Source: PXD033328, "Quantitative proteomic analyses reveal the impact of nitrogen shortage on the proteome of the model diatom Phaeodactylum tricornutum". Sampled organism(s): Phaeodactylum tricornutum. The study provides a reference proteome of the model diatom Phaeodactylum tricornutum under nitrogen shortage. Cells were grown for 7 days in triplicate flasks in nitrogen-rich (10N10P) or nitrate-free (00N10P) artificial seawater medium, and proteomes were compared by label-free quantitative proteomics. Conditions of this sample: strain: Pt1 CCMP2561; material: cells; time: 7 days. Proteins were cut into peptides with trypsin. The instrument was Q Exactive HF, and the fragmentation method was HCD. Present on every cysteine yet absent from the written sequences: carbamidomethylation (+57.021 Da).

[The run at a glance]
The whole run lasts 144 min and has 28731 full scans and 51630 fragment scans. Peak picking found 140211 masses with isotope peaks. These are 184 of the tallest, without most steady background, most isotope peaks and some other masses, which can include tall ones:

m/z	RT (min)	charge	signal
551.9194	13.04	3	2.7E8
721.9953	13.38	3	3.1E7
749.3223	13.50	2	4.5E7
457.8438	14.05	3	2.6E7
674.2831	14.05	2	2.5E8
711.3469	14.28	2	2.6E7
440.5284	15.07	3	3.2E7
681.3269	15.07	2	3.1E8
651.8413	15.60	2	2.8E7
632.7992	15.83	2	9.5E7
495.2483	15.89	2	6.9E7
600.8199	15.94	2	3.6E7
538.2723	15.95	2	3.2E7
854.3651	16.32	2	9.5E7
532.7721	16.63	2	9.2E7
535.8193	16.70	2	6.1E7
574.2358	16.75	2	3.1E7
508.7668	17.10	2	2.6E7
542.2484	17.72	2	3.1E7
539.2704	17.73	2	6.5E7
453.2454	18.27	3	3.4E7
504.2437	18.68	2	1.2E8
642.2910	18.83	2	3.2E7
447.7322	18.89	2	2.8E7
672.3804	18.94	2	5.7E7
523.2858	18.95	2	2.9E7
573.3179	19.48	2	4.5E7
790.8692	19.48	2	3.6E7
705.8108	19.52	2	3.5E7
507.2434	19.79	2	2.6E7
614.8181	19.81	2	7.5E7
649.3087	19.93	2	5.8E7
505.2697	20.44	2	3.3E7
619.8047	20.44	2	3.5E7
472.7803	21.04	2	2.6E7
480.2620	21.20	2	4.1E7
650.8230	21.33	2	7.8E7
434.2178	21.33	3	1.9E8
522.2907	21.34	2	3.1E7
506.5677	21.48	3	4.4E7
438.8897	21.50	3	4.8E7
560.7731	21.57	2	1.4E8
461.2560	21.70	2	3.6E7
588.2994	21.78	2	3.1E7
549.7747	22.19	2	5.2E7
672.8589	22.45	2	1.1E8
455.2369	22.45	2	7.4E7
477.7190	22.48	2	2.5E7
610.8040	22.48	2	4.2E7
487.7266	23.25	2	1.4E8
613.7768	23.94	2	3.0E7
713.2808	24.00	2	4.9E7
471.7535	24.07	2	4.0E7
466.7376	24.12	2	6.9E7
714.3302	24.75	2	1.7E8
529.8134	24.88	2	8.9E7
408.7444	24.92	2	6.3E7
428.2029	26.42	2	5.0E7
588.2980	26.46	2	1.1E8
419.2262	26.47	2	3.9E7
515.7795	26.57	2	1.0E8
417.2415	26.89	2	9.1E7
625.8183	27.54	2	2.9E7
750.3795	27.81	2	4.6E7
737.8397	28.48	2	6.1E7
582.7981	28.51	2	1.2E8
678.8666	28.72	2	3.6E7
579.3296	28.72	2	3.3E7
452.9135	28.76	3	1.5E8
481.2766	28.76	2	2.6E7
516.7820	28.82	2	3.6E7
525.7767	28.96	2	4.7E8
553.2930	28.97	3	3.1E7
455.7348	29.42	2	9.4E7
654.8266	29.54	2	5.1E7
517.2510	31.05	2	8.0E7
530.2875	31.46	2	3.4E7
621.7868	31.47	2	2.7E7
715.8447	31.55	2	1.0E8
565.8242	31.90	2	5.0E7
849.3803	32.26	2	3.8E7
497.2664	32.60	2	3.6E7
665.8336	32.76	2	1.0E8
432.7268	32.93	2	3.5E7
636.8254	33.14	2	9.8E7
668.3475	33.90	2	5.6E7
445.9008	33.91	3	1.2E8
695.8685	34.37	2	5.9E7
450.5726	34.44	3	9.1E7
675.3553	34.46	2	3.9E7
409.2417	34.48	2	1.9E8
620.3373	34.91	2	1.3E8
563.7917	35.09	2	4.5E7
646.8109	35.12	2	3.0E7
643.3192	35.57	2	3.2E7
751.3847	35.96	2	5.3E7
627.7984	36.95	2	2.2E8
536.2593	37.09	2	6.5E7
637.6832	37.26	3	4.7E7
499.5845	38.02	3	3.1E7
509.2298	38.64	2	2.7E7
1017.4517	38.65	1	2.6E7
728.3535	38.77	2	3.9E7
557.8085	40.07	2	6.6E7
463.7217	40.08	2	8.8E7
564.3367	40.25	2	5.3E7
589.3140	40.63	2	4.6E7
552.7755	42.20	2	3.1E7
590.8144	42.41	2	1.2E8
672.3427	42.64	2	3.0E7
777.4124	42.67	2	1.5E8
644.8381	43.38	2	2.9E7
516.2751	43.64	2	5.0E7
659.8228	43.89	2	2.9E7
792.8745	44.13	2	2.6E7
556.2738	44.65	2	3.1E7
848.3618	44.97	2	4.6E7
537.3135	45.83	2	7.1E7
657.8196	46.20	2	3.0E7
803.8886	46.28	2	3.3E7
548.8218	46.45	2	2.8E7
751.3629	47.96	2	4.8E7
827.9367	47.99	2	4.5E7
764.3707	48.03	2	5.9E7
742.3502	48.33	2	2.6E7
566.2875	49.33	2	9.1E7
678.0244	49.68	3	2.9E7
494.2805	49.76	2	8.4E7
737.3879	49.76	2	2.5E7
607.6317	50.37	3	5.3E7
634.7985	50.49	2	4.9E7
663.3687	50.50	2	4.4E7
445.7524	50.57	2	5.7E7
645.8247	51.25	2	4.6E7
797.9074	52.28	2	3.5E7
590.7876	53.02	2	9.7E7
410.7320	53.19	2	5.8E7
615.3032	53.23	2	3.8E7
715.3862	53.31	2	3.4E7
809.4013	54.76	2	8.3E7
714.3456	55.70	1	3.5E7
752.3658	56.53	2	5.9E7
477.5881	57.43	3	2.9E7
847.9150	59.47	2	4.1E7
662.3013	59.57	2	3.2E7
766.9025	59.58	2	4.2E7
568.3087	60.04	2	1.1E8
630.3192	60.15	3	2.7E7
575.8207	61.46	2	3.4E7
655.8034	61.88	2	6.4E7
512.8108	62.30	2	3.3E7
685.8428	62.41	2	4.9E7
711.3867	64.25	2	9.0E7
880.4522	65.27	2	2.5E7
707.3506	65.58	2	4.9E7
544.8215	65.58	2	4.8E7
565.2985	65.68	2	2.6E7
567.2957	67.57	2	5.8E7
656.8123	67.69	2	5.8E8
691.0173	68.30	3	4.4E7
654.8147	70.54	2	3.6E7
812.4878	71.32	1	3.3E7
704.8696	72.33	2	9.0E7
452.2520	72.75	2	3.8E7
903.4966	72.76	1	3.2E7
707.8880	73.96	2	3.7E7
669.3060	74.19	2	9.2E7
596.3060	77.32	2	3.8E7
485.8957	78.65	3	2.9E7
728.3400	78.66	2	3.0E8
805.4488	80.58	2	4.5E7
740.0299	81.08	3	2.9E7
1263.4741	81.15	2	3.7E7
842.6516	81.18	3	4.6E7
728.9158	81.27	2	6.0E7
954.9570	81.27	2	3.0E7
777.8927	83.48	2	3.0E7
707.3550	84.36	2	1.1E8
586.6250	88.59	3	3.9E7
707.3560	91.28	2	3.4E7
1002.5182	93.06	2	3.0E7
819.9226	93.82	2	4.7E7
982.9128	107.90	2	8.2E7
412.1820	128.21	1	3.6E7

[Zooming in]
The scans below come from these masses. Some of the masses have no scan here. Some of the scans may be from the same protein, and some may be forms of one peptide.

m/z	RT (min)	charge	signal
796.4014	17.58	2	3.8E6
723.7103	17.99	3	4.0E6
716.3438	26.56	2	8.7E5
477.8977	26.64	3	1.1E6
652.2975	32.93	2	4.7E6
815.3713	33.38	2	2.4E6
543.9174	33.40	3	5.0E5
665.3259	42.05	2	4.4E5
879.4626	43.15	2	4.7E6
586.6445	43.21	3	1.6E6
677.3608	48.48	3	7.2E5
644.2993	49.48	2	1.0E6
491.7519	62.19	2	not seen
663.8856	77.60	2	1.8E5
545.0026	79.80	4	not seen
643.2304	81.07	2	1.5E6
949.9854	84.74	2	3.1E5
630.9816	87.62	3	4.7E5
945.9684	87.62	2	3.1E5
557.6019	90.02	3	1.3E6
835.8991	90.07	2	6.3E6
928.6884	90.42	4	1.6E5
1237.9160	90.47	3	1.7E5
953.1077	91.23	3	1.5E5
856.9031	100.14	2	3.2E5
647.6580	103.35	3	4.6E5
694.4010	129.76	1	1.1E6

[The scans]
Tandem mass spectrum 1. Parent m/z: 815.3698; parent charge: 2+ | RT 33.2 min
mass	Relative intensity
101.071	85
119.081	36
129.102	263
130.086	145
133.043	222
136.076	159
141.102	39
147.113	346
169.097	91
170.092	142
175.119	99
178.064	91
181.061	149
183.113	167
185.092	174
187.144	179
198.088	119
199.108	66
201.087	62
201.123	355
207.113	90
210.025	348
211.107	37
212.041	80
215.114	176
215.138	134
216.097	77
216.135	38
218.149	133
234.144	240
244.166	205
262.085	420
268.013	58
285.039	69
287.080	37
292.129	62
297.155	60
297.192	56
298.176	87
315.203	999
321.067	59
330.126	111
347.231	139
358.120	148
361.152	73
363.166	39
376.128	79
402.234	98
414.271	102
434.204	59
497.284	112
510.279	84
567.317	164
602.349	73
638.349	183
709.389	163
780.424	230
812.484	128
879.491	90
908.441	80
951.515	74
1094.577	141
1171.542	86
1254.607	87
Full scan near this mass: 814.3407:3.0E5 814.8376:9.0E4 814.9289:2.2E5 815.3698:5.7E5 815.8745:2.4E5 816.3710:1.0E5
Fragment assignments:
m/z 129.102: y1-H2O
m/z 130.086: y1-NH3
m/z 133.043: Imm-C(cam)
m/z 136.076: Imm-Y
m/z 147.113: y1
m/z 198.088: b3-H2O
m/z 216.097: b3
m/z 216.135: y2-H2O
m/z 234.144: y2
m/z 292.129: internal AGY
m/z 347.231: y3
m/z 358.120: b4-H2O
m/z 363.166: internal AAGY
m/z 376.128: b4
m/z 510.279: y11-H2O 2+
m/z 567.317: y5
m/z 638.349: y6
m/z 709.389: y7
m/z 780.424: y8
m/z 879.491: y9
m/z 1094.577: y12
m/z 1254.607: y13
Peptide: GGTCCGSAVAAAGYISK (very strong)
Source protein: Limiting CO2-inducible protein B/C beta carbonyic anhydrase domain-containing protein (pt43233, A0A173LZ50)

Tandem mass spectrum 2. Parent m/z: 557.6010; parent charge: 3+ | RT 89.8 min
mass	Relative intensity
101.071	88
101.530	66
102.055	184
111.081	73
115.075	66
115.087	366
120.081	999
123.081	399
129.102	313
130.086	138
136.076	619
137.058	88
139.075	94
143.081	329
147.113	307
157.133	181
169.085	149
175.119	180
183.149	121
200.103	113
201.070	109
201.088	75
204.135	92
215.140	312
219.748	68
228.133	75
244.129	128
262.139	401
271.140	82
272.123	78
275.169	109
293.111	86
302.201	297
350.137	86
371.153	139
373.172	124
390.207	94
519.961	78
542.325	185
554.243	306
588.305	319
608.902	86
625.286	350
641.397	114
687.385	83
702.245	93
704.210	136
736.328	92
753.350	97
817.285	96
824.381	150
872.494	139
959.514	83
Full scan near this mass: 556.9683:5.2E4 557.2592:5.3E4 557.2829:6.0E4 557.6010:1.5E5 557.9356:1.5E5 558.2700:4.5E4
Fragment assignments:
m/z 101.071: Imm-Q
m/z 102.055: Imm-E
m/z 115.087: a2
m/z 120.081: Imm-F
m/z 129.102: y1-H2O
m/z 130.086: y1-NH3
m/z 136.076: Imm-Y
m/z 143.081: b2
m/z 147.113: y1
m/z 200.103: internal AQ
m/z 201.088: internal AE
m/z 244.129: a3
m/z 262.139: y2
m/z 271.140: internal AQA
m/z 272.123: b3
m/z 293.111: internal YE
m/z 350.137: internal SDF
m/z 373.172: y3-H2O
m/z 554.243: y4
m/z 625.286: y5
m/z 736.328: y6-NH3
m/z 753.350: y6
m/z 824.381: y7
Peptide: AAELSDFLAQAYEDK (very strong)
Source protein: Limiting CO2-inducible protein B/C beta carbonyic anhydrase domain-containing protein (pt43233, A0A173LZ50)

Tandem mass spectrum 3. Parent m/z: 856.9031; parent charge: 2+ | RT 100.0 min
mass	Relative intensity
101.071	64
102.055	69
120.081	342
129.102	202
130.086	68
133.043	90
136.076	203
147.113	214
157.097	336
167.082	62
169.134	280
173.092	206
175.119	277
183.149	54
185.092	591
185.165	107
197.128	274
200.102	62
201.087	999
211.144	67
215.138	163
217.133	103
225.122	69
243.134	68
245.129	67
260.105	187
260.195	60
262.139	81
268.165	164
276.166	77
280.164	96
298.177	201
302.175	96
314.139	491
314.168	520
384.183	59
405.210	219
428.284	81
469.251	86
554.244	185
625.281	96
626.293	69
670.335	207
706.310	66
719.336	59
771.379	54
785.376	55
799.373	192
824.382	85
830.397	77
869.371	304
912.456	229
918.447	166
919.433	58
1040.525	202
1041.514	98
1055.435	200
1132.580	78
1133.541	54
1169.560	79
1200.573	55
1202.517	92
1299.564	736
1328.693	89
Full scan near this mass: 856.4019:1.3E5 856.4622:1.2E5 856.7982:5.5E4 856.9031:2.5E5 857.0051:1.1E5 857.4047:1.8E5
Relative to scan 2, this peptide measures about 42.01 Da heavier. Recurring here: scan 2's y1, y2, y4, y5 and y7. Moved by the same mass: that scan's b2 to 185.092, b3 to 314.139.
Fragment assignments:
m/z 101.071: Imm-Q
m/z 102.055: Imm-E
m/z 120.081: Imm-F
m/z 129.102: y1-H2O
m/z 130.086: y1-NH3
m/z 136.076: Imm-Y
m/z 147.113: y1
m/z 157.097: a2
m/z 167.082: b2-H2O
m/z 185.092: b2
m/z 262.139: y2
m/z 314.139: b3
m/z 314.168: internal AEL
m/z 554.244: y4
m/z 625.281: y5
m/z 824.382: y7
Peptide: [Acetyl]-AAELSDFLAQAYEDK (strong)
Source protein: Limiting CO2-inducible protein B/C beta carbonyic anhydrase domain-containing protein (pt43233, A0A173LZ50)

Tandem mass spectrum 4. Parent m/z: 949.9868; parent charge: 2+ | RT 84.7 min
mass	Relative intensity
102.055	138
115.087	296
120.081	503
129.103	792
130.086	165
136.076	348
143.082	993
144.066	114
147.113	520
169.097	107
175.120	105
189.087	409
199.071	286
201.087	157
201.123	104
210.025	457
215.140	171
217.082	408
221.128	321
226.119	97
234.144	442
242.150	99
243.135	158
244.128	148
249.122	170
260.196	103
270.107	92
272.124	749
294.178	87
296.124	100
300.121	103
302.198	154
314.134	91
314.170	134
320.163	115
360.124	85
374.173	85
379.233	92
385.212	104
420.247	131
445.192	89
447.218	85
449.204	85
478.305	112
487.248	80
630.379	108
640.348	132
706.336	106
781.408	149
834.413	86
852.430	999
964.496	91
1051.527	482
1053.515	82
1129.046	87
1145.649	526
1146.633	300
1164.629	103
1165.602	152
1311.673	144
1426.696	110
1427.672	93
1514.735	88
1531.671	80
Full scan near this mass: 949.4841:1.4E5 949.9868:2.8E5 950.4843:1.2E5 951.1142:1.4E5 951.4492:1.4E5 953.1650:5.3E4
Fragment assignments:
m/z 102.055: Imm-E
m/z 115.087: a2
m/z 120.081: Imm-F
m/z 129.103: y1-H2O
m/z 130.086: y1-NH3
m/z 136.076: Imm-Y
m/z 143.082: b2
m/z 147.113: y1
m/z 201.087: internal AE
m/z 201.123: internal LS
m/z 215.140: internal EL-CO
m/z 243.135: internal EL
m/z 244.128: a3
m/z 272.124: b3
m/z 314.170: internal AEL
m/z 385.212: b4
m/z 445.192: internal ELSD
m/z 781.408: y6
m/z 852.430: y7
m/z 1051.527: y9
m/z 1146.633: y10-H2O
m/z 1164.629: y10
m/z 1311.673: y11
m/z 1426.696: y12
Peptide: AAELSDFLAQAYEDKVK selected as M+1 (very strong)
Source protein: Limiting CO2-inducible protein B/C beta carbonyic anhydrase domain-containing protein (pt43233, A0A173LZ50)

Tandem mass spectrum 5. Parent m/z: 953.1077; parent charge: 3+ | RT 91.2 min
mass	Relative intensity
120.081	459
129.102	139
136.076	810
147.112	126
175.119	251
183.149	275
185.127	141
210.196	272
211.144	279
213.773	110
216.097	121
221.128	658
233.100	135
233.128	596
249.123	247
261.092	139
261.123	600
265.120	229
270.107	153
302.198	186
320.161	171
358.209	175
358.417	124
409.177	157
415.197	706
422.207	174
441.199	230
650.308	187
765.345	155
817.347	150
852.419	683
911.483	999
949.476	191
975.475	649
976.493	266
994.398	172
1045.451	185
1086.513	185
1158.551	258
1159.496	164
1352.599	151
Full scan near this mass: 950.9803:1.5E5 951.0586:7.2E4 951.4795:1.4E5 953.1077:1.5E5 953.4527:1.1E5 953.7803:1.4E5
Fragment assignments:
m/z 129.102: y1-H2O
m/z 136.076: Imm-Y
m/z 147.112: y1
m/z 358.209: y3-CH4SO
m/z 422.207: y3
m/z 441.199: internal PLDD
m/z 650.308: y5
m/z 765.345: y6
m/z 817.347: b8
m/z 852.419: b9-CH4SO
m/z 911.483: y8-CH4SO
m/z 975.475: y8
m/z 1045.451: b10
m/z 1086.513: y9-H2O
m/z 1158.551: b11
Peptide: IGNAQDAM[Oxidation]VELPYATYEPLDDLM[Oxidation]QK (strong)
Source protein: Limiting CO2-inducible protein B/C beta carbonyic anhydrase domain-containing protein (pt43233, A0A173LZ50)

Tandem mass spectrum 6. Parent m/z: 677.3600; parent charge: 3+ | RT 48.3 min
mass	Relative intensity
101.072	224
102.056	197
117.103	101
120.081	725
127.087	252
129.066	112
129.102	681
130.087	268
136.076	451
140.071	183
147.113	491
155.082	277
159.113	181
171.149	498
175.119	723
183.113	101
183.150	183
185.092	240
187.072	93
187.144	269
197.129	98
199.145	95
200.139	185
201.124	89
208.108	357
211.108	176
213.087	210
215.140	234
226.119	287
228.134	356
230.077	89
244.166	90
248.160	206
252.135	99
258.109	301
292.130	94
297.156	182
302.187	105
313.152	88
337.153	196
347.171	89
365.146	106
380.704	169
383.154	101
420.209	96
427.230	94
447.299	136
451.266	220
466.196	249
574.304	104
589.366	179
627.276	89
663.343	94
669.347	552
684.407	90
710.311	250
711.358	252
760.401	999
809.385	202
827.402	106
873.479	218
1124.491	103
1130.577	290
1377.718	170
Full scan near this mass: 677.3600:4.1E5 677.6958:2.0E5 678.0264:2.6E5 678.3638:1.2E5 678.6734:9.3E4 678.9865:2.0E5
Fragment assignments:
m/z 101.072: Imm-Q
m/z 120.081: Imm-F
m/z 129.102: y1-H2O
m/z 130.087: y1-NH3
m/z 147.113: y1
m/z 200.139: a2
m/z 211.108: b2-NH3
m/z 226.119: internal PGA
m/z 228.134: b2
m/z 248.160: y2
m/z 297.156: internal PGAA
m/z 347.171: internal QAF
m/z 427.230: b4
m/z 574.304: b5
m/z 589.366: y5
Peptide: VQQAFPGAATNDQLVAK[Carbamyl]TK (very weak)
Source protein: Limiting CO2-inducible protein B/C beta carbonyic anhydrase domain-containing protein (pt43233, A0A173LZ50), if the peptide is right

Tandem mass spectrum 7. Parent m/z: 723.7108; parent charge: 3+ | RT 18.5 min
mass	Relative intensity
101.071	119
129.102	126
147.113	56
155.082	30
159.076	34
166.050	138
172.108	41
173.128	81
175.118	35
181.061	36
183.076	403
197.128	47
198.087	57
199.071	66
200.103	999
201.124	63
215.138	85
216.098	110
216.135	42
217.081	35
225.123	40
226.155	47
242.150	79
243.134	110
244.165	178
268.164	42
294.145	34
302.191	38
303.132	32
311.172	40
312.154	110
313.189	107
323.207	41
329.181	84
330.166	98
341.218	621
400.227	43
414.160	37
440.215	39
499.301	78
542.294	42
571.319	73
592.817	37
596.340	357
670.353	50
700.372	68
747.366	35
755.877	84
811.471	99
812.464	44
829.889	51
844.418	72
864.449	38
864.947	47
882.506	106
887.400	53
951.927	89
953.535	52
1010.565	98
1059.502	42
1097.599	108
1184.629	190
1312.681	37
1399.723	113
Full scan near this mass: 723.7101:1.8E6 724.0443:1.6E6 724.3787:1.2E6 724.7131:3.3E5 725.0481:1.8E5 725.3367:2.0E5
Fragment assignments:
m/z 101.071: Imm-Q
m/z 129.102: y1-H2O
m/z 147.113: y1
m/z 159.076: internal AS
m/z 172.108: a2
m/z 173.128: internal SL-CO
m/z 183.076: b2-NH3
m/z 198.087: internal QS-H2O
m/z 199.071: internal ES-H2O
m/z 200.103: b2
m/z 201.124: internal SL
m/z 215.138: internal IE-CO
m/z 216.098: internal QS
m/z 216.135: internal SK
m/z 217.081: internal ES
m/z 225.123: internal IE-H2O
m/z 226.155: y2-H2O
m/z 242.150: internal QI
m/z 243.134: internal IE
m/z 244.165: y2
m/z 303.132: internal SQS
m/z 311.172: internal SLQ-H2O
m/z 312.154: internal IES-H2O
m/z 313.189: b3
m/z 323.207: y3-H2O
m/z 329.181: internal SLQ
m/z 330.166: internal IES
m/z 341.218: y3
m/z 592.817: y13 2+
m/z 596.340: y6
m/z 700.372: y15 2+
m/z 755.877: y16-NH3 2+
m/z 811.471: y8
m/z 864.449: y18 2+
m/z 864.947: y18 2+ iso1
m/z 882.506: y9
m/z 953.535: y10
m/z 1010.565: y11
m/z 1097.599: y12
m/z 1184.629: y13
m/z 1312.681: y14
m/z 1399.723: y15
Peptide: AQIESLQSQSSGAASKPSAPPK (very strong)
Source protein: Limiting CO2-inducible protein B/C beta carbonyic anhydrase domain-containing protein (pt43233, A0A173LZ50)

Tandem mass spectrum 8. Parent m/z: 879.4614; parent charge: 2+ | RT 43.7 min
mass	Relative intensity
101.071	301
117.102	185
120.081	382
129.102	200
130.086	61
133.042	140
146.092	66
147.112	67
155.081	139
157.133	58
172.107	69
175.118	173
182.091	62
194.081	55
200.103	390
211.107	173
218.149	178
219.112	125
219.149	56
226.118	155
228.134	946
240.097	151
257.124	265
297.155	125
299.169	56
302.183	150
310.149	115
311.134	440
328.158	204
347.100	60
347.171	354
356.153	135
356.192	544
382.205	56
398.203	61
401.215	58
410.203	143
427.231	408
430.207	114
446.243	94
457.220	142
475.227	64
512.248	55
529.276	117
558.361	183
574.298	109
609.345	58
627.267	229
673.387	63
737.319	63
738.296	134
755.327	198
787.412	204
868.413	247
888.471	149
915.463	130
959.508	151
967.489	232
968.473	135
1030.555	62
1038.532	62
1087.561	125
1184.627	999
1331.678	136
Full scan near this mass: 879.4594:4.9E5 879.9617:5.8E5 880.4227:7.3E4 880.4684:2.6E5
Fragment assignments:
m/z 101.071: Imm-Q
m/z 120.081: Imm-F
m/z 129.102: y1-H2O
m/z 130.086: y1-NH3
m/z 147.112: y1
m/z 155.081: internal PG
m/z 172.107: internal QA-CO
m/z 200.103: internal QA
m/z 211.107: b2-NH3
m/z 218.149: y2
m/z 219.112: internal AF
m/z 226.118: internal PGA
m/z 228.134: b2
m/z 257.124: internal QQ
m/z 297.155: internal PGAA
m/z 328.158: internal QQA
m/z 347.171: internal QAF
m/z 356.192: b3
m/z 398.203: internal PGAAT
m/z 410.203: b4-NH3
m/z 427.231: b4
m/z 475.227: internal QQAF
m/z 512.248: internal PGAATN
m/z 558.361: y5
m/z 574.298: b5
m/z 673.387: y6
m/z 888.471: y8
m/z 959.508: y9
m/z 1030.555: y10
m/z 1087.561: y11
m/z 1184.627: y12
m/z 1331.678: y13
Peptide: VQQAFPGAATNDQLVAK (very strong)
Source protein: Limiting CO2-inducible protein B/C beta carbonyic anhydrase domain-containing protein (pt43233, A0A173LZ50)

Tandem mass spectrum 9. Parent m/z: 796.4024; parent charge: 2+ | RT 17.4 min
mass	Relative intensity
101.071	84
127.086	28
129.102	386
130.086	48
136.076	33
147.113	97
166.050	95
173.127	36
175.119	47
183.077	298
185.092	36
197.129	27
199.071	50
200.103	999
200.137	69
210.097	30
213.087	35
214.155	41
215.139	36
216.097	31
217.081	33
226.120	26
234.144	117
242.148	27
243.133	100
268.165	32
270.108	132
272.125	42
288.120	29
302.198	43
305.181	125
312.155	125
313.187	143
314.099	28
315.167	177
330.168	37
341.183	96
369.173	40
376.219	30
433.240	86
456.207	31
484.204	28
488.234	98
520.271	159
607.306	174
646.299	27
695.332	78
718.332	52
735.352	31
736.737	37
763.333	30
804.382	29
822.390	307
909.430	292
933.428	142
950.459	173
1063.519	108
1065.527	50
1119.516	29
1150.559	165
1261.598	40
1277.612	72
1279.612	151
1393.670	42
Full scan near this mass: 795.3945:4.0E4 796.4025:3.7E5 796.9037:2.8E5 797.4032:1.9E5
Compared with scan 7, the neutral mass is about 577.32 Da lighter. Shared peaks include scan 7's b2, b3 and y1. Moved by the same mass: that scan's y8 to 234.144 (y2 here), y9 to 305.181 (y3 here), y10 to 376.219 (y4 here), y11 to 433.240 (y5 here), y12 to 520.271 (y6 here).
Fragment assignments:
m/z 101.071: Imm-Q
m/z 129.102: y1-H2O
m/z 130.086: y1-NH3
m/z 147.113: y1
m/z 183.077: b2-NH3
m/z 199.071: internal ES-H2O
m/z 200.103: b2
m/z 214.155: internal QI-CO
m/z 215.139: internal IE-CO
m/z 216.097: internal QS
m/z 217.081: internal ES
m/z 234.144: y2
m/z 242.148: internal QI
m/z 243.133: internal IE
m/z 305.181: y3
m/z 312.155: internal IES-H2O
m/z 313.187: b3
m/z 330.168: internal IES
m/z 376.219: y4
m/z 433.240: y5
m/z 520.271: y6
m/z 607.306: y7
m/z 718.332: y8-NH3
m/z 735.352: y8
m/z 804.382: y9-H2O
m/z 822.390: y9
m/z 933.428: y10-NH3
m/z 950.459: y10
m/z 1150.559: y12
m/z 1261.598: y13-H2O
m/z 1279.612: y13
Peptide: AQIESLQSQSSGAASK (very strong)
Source protein: Limiting CO2-inducible protein B/C beta carbonyic anhydrase domain-containing protein (pt43233, A0A173LZ50)

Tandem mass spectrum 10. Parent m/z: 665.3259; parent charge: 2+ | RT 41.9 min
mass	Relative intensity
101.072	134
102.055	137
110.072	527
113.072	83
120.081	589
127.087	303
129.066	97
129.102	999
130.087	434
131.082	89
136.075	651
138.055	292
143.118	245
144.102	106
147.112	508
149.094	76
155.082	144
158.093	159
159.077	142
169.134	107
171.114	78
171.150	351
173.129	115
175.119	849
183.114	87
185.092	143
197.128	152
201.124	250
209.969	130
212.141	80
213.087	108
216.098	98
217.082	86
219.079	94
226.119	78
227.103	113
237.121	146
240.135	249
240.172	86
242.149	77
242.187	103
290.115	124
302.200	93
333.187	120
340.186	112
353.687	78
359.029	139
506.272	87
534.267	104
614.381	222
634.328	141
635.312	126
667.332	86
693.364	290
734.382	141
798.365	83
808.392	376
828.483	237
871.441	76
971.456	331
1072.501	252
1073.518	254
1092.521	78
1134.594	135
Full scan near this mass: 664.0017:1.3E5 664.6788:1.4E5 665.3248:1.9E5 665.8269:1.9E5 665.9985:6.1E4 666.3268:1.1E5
Fragment assignments:
m/z 120.081: Imm-F
m/z 131.082: a2
m/z 136.075: Imm-Y
m/z 158.093: y1-NH3
m/z 159.077: b2
m/z 175.119: y1
m/z 240.135: b3-H2O
m/z 333.187: y3
m/z 693.364: y6
m/z 808.392: y7
m/z 971.456: y8
m/z 1072.501: y9
Peptide: GTVTYDNFVASR (very strong)
Source protein: Flavin reductase like domain-containing protein (PTTT1_LOCUS15504, A0A8J9TA12)

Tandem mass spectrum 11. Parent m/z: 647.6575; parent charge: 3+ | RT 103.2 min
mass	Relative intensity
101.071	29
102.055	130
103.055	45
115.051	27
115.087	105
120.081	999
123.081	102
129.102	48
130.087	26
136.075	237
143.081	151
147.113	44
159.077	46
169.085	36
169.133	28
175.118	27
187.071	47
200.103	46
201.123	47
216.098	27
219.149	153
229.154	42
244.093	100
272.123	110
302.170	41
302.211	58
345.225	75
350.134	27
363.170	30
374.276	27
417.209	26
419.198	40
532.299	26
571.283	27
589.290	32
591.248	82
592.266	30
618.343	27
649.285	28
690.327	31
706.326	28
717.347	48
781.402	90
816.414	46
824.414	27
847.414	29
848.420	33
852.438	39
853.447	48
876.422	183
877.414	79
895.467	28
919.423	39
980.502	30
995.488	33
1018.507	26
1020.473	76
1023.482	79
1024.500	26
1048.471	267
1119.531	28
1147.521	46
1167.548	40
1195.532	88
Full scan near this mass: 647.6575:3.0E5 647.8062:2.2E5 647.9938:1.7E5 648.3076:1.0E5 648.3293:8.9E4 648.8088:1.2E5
Fragment assignments: -
Peptide: unidentified

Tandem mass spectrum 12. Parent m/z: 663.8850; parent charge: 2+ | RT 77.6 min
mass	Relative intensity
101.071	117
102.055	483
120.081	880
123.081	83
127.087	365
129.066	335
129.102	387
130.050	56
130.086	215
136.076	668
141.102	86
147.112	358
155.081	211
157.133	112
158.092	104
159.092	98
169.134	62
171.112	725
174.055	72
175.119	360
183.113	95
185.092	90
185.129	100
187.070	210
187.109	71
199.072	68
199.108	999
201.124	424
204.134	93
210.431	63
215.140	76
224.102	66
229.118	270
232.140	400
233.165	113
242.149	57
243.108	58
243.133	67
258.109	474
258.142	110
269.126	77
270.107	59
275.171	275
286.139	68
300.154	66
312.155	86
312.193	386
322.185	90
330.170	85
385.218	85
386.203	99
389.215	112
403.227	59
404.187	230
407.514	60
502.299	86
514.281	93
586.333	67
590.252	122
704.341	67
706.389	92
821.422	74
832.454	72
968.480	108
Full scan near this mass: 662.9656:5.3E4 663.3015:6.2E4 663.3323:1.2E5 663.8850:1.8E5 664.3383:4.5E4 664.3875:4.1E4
Fragment assignments: -
Peptide: unknown

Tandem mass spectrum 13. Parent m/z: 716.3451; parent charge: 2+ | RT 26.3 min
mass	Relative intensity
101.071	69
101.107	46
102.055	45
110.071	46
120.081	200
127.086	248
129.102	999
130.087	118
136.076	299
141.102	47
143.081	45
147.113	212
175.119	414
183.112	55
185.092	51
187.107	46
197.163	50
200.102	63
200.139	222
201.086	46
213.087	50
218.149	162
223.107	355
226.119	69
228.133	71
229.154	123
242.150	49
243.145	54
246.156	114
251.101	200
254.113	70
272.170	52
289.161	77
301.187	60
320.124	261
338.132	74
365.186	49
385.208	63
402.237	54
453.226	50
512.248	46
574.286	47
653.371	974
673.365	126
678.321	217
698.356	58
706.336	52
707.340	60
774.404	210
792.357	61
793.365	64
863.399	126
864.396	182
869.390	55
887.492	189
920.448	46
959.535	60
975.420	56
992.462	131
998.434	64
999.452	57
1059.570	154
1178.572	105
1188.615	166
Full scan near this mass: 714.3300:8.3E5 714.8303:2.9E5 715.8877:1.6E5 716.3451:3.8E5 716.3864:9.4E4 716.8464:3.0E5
Fragment assignments:
m/z 101.071: Imm-Q
m/z 101.107: a1
m/z 102.055: Imm-E
m/z 120.081: Imm-F
m/z 129.102: y1-H2O
m/z 130.087: y1-NH3
m/z 136.076: Imm-Y
m/z 147.113: y1
m/z 200.139: y2-H2O
m/z 218.149: y2
m/z 301.187: y3-CH4SO
m/z 365.186: y3
m/z 512.248: y4
m/z 707.340: precursor-H2O 2+
m/z 920.448: b7
Peptide: KLQEYEEFM[Oxidation]AK (strong)
Source protein: Limiting CO2-inducible protein B/C beta carbonyic anhydrase domain-containing protein (pt43233, A0A173LZ50)

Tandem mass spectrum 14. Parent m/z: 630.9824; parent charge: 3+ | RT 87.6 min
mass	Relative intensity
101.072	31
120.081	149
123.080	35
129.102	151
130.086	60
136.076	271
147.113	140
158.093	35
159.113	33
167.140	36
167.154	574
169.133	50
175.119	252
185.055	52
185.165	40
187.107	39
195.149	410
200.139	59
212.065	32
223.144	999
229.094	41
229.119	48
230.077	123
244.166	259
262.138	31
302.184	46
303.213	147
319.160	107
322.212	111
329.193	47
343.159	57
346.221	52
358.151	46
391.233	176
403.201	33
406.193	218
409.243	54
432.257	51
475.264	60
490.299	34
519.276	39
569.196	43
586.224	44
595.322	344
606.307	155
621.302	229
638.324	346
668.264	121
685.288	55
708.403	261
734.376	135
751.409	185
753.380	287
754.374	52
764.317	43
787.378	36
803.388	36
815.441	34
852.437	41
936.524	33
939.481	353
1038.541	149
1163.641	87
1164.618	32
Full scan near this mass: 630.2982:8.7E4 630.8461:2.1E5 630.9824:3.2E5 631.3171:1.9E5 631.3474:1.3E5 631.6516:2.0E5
Fragment assignments:
m/z 101.072: Imm-Q
m/z 136.076: Imm-Y
m/z 158.093: y1-NH3
m/z 175.119: y1
m/z 212.065: b2-H2O
m/z 230.077: b2
m/z 329.193: y2-NH3
m/z 343.159: internal LDN
m/z 346.221: y2
m/z 475.264: y3
m/z 569.196: b5-NH3
m/z 586.224: b5
m/z 595.322: y9-NH3 2+
m/z 621.302: y4-NH3
m/z 638.324: y4
m/z 668.264: b6-NH3
m/z 685.288: b6
m/z 734.376: y5-NH3
m/z 751.409: y5
Peptide: DNQNNVLDNLLYEK[Carbamyl]R (strong)
Source protein: Limiting CO2-inducible protein B/C beta carbonyic anhydrase domain-containing protein (pt43233, A0A173LZ50)

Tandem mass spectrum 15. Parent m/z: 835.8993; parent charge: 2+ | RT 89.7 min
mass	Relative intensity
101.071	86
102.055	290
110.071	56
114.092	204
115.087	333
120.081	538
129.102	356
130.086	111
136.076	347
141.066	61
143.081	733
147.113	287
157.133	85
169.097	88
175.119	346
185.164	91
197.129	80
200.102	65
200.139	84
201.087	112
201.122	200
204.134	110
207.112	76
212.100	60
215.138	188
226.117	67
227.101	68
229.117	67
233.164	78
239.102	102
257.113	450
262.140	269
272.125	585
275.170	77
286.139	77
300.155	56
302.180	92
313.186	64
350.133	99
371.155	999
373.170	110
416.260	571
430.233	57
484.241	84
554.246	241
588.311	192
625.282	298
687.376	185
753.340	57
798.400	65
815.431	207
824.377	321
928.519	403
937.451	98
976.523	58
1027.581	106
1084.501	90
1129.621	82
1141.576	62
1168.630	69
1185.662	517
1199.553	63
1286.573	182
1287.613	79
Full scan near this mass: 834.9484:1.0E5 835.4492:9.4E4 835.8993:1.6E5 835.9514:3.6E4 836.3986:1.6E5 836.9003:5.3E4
The same neutral mass as scan 2, in a different charge state and at about the same time. The peaks in common include scan 2's b2, b3, y1, y2, y4, y5, y6 and y7.
Fragment assignments:
m/z 101.071: Imm-Q
m/z 102.055: Imm-E
m/z 115.087: a2
m/z 120.081: Imm-F
m/z 129.102: y1-H2O
m/z 130.086: y1-NH3
m/z 136.076: Imm-Y
m/z 143.081: b2
m/z 147.113: y1
m/z 262.140: y2
m/z 272.125: b3
m/z 313.186: internal LAQ
m/z 350.133: internal SDF
m/z 373.170: y3-H2O
m/z 554.246: y4
m/z 625.282: y5
m/z 753.340: y6
m/z 824.377: y7
m/z 937.451: y8
m/z 1199.553: y10
Peptide: AAELSDFLAQAYEDK (very strong)
Source protein: Limiting CO2-inducible protein B/C beta carbonyic anhydrase domain-containing protein (pt43233, A0A173LZ50)

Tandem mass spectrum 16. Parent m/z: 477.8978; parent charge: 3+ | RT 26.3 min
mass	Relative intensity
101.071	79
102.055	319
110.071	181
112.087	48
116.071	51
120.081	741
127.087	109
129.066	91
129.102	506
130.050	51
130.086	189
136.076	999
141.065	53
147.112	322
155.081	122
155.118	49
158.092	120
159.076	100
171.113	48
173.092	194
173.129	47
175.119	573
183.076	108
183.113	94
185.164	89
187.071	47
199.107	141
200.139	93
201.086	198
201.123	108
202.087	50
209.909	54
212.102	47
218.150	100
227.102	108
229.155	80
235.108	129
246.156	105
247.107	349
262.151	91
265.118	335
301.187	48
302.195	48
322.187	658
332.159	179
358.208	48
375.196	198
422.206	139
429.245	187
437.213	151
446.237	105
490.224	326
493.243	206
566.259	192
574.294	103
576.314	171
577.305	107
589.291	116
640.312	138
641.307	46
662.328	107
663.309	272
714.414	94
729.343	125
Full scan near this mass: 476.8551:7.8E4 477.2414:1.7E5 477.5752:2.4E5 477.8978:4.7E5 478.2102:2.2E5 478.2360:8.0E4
Fragment assignments:
m/z 101.071: Imm-Q
m/z 102.055: Imm-E
m/z 120.081: Imm-F
m/z 129.102: y1-H2O
m/z 130.086: y1-NH3
m/z 136.076: Imm-Y
m/z 147.112: y1
m/z 200.139: y2-H2O
m/z 201.123: y2-NH3
m/z 218.150: y2
m/z 301.187: y3-CH4SO
m/z 641.307: y5
Peptide: KLQEYEEFM[Oxidation]AK (strong)
Source protein: Limiting CO2-inducible protein B/C beta carbonyic anhydrase domain-containing protein (pt43233, A0A173LZ50)

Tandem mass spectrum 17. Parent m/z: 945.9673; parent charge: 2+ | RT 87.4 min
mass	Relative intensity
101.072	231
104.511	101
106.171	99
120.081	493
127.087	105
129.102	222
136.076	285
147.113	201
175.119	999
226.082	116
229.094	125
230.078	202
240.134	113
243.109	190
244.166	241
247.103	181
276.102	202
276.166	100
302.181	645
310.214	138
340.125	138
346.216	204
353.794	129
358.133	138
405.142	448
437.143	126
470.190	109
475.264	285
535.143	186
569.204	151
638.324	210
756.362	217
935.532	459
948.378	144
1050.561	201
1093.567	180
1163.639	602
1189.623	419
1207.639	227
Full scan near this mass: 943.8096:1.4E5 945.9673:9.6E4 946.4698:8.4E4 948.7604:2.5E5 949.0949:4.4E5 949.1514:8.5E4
Same neutral mass and time as scan 14, whose b2, y2, y3 and y4 are here too. So this is probably the same peptide, although on its own this scan gives no match.
Fragment assignments: -
Peptide: unknown

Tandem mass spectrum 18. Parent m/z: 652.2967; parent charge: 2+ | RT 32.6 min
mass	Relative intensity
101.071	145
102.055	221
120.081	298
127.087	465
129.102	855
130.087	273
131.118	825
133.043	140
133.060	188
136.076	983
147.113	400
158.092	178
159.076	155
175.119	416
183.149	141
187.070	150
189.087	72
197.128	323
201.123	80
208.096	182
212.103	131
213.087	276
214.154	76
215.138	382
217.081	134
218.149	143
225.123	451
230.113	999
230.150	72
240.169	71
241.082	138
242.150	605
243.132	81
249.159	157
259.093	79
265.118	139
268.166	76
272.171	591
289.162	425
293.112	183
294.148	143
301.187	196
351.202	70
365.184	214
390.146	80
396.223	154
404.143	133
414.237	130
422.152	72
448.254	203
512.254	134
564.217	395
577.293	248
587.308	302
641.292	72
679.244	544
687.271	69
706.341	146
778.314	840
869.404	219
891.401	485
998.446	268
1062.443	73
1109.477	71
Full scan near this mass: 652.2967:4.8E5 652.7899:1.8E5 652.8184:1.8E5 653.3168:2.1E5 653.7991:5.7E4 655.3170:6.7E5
Against scan 16, the neutral mass is about 128.09 Da lighter. Shared peaks include scan 16's y1, y2 and y5.
Fragment assignments:
m/z 101.071: Imm-Q
m/z 102.055: Imm-E
m/z 120.081: Imm-F
m/z 129.102: y1-H2O
m/z 130.087: y1-NH3
m/z 136.076: Imm-Y
m/z 147.113: y1
m/z 201.123: y2-NH3
m/z 214.154: a2
m/z 218.149: y2
m/z 225.123: b2-NH3
m/z 242.150: b2
m/z 301.187: y3-CH4SO
m/z 365.184: y3
m/z 404.143: internal EYE-H2O
m/z 422.152: internal EYE
m/z 448.254: y4-CH4SO
m/z 512.254: y4
m/z 577.293: y5-CH4SO
m/z 641.292: y5
m/z 706.341: y6-CH4SO
m/z 869.404: y7-CH4SO
m/z 998.446: y8-CH4SO
m/z 1062.443: y8
Peptide: LQEYEEFM[Oxidation]AK (very strong)
Source protein: Limiting CO2-inducible protein B/C beta carbonyic anhydrase domain-containing protein (pt43233, A0A173LZ50)

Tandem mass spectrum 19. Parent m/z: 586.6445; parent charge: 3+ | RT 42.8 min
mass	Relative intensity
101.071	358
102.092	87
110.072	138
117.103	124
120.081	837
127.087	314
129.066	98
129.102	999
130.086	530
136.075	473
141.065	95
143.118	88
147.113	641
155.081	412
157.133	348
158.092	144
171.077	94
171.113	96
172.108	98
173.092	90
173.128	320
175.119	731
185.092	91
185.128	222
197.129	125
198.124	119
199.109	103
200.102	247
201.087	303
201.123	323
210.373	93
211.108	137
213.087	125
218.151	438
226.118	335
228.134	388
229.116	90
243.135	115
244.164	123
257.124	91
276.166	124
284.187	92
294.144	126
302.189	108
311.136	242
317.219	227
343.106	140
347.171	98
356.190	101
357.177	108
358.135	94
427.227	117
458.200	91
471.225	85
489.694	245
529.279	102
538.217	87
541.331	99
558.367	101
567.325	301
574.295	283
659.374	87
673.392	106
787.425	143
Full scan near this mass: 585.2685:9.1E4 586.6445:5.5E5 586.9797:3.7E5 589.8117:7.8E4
Same neutral mass as scan 8, in a different charge state. Recurring here: scan 8's b2, b3, b4, b5, y1, y2, y5 and y6.
Fragment assignments:
m/z 101.071: Imm-Q
m/z 120.081: Imm-F
m/z 129.102: y1-H2O
m/z 130.086: y1-NH3
m/z 147.113: y1
m/z 200.102: internal GAA
m/z 201.123: y2-NH3
m/z 211.108: b2-NH3
m/z 218.151: y2
m/z 226.118: internal PGA
m/z 228.134: b2
m/z 317.219: y3
m/z 347.171: internal QAF
m/z 356.190: b3
m/z 357.177: internal DQL
m/z 358.135: internal NDQ
m/z 427.227: b4
m/z 541.331: y5-NH3
m/z 558.367: y5
m/z 574.295: b5
m/z 673.392: y6
m/z 787.425: y7
Peptide: VQQAFPGAATNDQLVAK (very strong)
Source protein: Limiting CO2-inducible protein B/C beta carbonyic anhydrase domain-containing protein (pt43233, A0A173LZ50)

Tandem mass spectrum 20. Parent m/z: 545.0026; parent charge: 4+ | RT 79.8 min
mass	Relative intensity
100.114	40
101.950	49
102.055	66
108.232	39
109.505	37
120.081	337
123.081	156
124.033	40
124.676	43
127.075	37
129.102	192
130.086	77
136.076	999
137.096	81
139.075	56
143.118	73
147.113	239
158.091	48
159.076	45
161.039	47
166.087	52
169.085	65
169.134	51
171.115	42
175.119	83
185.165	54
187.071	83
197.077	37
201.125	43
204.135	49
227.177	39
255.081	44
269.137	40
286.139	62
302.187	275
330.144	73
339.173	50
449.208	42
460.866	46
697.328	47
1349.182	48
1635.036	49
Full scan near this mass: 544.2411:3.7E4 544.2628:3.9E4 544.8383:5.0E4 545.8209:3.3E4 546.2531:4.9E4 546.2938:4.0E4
Fragment assignments: -
Peptide: unknown

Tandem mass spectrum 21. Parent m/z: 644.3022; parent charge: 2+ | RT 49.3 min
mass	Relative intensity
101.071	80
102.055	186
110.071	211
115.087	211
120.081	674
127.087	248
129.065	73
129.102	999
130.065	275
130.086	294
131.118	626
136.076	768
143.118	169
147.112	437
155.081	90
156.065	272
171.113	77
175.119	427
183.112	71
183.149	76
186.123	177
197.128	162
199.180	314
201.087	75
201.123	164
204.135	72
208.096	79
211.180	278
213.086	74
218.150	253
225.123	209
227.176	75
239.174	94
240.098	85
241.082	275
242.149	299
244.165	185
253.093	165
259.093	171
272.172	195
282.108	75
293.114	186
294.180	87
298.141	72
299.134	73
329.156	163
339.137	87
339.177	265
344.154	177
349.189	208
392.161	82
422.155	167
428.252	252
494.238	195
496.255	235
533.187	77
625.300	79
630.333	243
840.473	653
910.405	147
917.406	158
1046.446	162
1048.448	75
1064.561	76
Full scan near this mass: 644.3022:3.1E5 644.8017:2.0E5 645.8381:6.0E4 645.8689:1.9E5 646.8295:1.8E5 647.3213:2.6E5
Relative to scan 18, the neutral mass is about 15.99 Da lighter. Recurring here: scan 18's b2, y1 and y2. Moved by the same mass: that scan's y3 to 349.189, y4 to 496.255, y5 to 625.300, y8 to 1046.446.
Fragment assignments:
m/z 101.071: Imm-Q
m/z 102.055: Imm-E
m/z 120.081: Imm-F
m/z 129.102: y1-H2O
m/z 130.086: y1-NH3
m/z 136.076: Imm-Y
m/z 147.112: y1
m/z 201.123: y2-NH3
m/z 218.150: y2
m/z 225.123: b2-NH3
m/z 242.149: b2
m/z 349.189: y3
m/z 422.155: internal EYE
m/z 496.255: y4
m/z 625.300: y5
m/z 917.406: y7
m/z 1046.446: y8
Peptide: LQEYEEFMAK (very strong)
Source protein: Limiting CO2-inducible protein B/C beta carbonyic anhydrase domain-containing protein (pt43233, A0A173LZ50)

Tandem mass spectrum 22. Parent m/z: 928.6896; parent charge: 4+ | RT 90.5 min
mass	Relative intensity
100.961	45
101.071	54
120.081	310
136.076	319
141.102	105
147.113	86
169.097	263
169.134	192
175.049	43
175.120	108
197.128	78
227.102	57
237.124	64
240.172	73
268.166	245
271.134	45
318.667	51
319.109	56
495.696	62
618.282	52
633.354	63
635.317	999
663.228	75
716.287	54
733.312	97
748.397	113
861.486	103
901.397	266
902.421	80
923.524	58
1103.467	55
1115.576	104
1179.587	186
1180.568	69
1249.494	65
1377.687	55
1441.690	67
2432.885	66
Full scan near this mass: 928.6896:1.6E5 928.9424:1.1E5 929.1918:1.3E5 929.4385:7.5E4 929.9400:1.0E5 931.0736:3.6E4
Fragment assignments:
m/z 101.071: Imm-Q
m/z 120.081: Imm-F
m/z 136.076: Imm-Y
m/z 141.102: internal PA-CO
m/z 169.097: internal PA
m/z 169.134: internal VP-CO
m/z 175.120: y1
m/z 197.128: internal VP
m/z 227.102: internal PE
m/z 268.166: internal PAV
m/z 618.282: b6
m/z 635.317: y5
m/z 663.228: internal PESSM[Oxidation]D
m/z 716.287: b7-NH3
m/z 733.312: b7
m/z 748.397: y6
m/z 861.486: y7
m/z 901.397: b9
m/z 1115.576: y10-CH4SO
m/z 1179.587: y10
m/z 1441.690: y12
Peptide: VFNGEADPAPAVPESSM[Oxidation]DAQQLYVGNM[Oxidation]LLPYAER (strong)
Source protein: Limiting CO2-inducible protein B/C beta carbonyic anhydrase domain-containing protein (pt43233, A0A173LZ50)

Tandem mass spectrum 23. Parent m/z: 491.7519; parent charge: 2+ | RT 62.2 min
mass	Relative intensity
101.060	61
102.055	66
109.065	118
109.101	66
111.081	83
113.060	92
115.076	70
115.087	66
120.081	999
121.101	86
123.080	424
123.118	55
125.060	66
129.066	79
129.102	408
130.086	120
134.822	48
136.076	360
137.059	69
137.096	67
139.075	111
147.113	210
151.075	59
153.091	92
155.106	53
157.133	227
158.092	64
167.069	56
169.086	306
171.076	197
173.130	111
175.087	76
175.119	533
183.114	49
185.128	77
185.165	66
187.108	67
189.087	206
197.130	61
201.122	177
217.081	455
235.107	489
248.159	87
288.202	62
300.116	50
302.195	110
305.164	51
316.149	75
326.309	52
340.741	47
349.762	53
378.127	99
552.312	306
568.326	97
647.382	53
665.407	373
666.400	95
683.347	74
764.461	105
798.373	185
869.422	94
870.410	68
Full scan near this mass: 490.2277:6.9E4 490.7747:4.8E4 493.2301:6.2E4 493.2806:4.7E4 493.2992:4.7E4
Fragment assignments:
m/z 120.081: Imm-F
m/z 157.133: a2
m/z 158.092: y1-NH3
m/z 175.119: y1
m/z 185.128: b2
m/z 305.164: y2-NH3
m/z 378.127: internal DDF
m/z 568.326: y4
m/z 683.347: y5
m/z 798.373: y6
m/z 869.422: y7
Peptide: LADDFVFR (very strong)
Source protein: Uncharacterized protein (PHATRDRAFT_46303, B7G0S2)

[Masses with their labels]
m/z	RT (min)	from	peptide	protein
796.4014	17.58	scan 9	AQIESLQSQSSGAASK	Limiting CO2-inducible protein B/C beta carbonyic anhydrase domain-containing protein (A0A173LZ50)
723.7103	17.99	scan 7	AQIESLQSQSSGAASKPSAPPK	Limiting CO2-inducible protein B/C beta carbonyic anhydrase domain-containing protein (A0A173LZ50)
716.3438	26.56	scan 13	KLQEYEEFM[Oxidation]AK	Limiting CO2-inducible protein B/C beta carbonyic anhydrase domain-containing protein (A0A173LZ50)
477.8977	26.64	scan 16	KLQEYEEFM[Oxidation]AK	Limiting CO2-inducible protein B/C beta carbonyic anhydrase domain-containing protein (A0A173LZ50)
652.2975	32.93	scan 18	LQEYEEFM[Oxidation]AK	Limiting CO2-inducible protein B/C beta carbonyic anhydrase domain-containing protein (A0A173LZ50)
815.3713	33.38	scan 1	GGTCCGSAVAAAGYISK	Limiting CO2-inducible protein B/C beta carbonyic anhydrase domain-containing protein (A0A173LZ50)
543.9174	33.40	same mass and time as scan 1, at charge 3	GGTCCGSAVAAAGYISK	Limiting CO2-inducible protein B/C beta carbonyic anhydrase domain-containing protein (A0A173LZ50)
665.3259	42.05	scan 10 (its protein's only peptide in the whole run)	GTVTYDNFVASR	Flavin reductase like domain-containing protein (A0A8J9TA12) (rests on one peptide)
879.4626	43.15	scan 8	VQQAFPGAATNDQLVAK	Limiting CO2-inducible protein B/C beta carbonyic anhydrase domain-containing protein (A0A173LZ50)
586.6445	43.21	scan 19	VQQAFPGAATNDQLVAK	Limiting CO2-inducible protein B/C beta carbonyic anhydrase domain-containing protein (A0A173LZ50)
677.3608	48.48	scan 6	VQQAFPGAATNDQLVAK[Carbamyl]TK (only a guess)	Limiting CO2-inducible protein B/C beta carbonyic anhydrase domain-containing protein (A0A173LZ50), if the peptide is right
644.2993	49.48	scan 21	LQEYEEFMAK	Limiting CO2-inducible protein B/C beta carbonyic anhydrase domain-containing protein (A0A173LZ50)
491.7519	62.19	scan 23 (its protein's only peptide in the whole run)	LADDFVFR	Uncharacterized protein (B7G0S2) (rests on one peptide)
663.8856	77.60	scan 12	not assigned	-
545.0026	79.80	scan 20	not assigned	-
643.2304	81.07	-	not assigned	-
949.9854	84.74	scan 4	AAELSDFLAQAYEDKVK selected as M+1	Limiting CO2-inducible protein B/C beta carbonyic anhydrase domain-containing protein (A0A173LZ50)
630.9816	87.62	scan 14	DNQNNVLDNLLYEK[Carbamyl]R	Limiting CO2-inducible protein B/C beta carbonyic anhydrase domain-containing protein (A0A173LZ50)
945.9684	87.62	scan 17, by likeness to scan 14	DNQNNVLDNLLYEK[Carbamyl]R	Limiting CO2-inducible protein B/C beta carbonyic anhydrase domain-containing protein (A0A173LZ50)
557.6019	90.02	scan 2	AAELSDFLAQAYEDK	Limiting CO2-inducible protein B/C beta carbonyic anhydrase domain-containing protein (A0A173LZ50)
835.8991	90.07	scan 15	AAELSDFLAQAYEDK	Limiting CO2-inducible protein B/C beta carbonyic anhydrase domain-containing protein (A0A173LZ50)
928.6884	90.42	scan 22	VFNGEADPAPAVPESSM[Oxidation]DAQQLYVGNM[Oxidation]LLPYAER	Limiting CO2-inducible protein B/C beta carbonyic anhydrase domain-containing protein (A0A173LZ50)
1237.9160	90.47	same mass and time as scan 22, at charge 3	VFNGEADPAPAVPESSM[Oxidation]DAQQLYVGNM[Oxidation]LLPYAER	Limiting CO2-inducible protein B/C beta carbonyic anhydrase domain-containing protein (A0A173LZ50)
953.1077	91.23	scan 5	IGNAQDAM[Oxidation]VELPYATYEPLDDLM[Oxidation]QK	Limiting CO2-inducible protein B/C beta carbonyic anhydrase domain-containing protein (A0A173LZ50)
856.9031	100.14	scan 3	[Acetyl]-AAELSDFLAQAYEDK	Limiting CO2-inducible protein B/C beta carbonyic anhydrase domain-containing protein (A0A173LZ50)
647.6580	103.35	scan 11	not assigned	-
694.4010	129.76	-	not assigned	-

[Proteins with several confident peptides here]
- Scans 1, 2, 3, 4, 5, 7, 8, 9, 13, 14, 15, 16, 18, 19, 21 and 22: 11 peptides of Limiting CO2-inducible protein B/C beta carbonyic anhydrase domain-containing protein (pt43233, A0A173LZ50). These scans cover residues 57-73, 91-112, 128-138, 270-286, 383-458 and 500-514 of its 517 residues. Scan 6 may belong here too.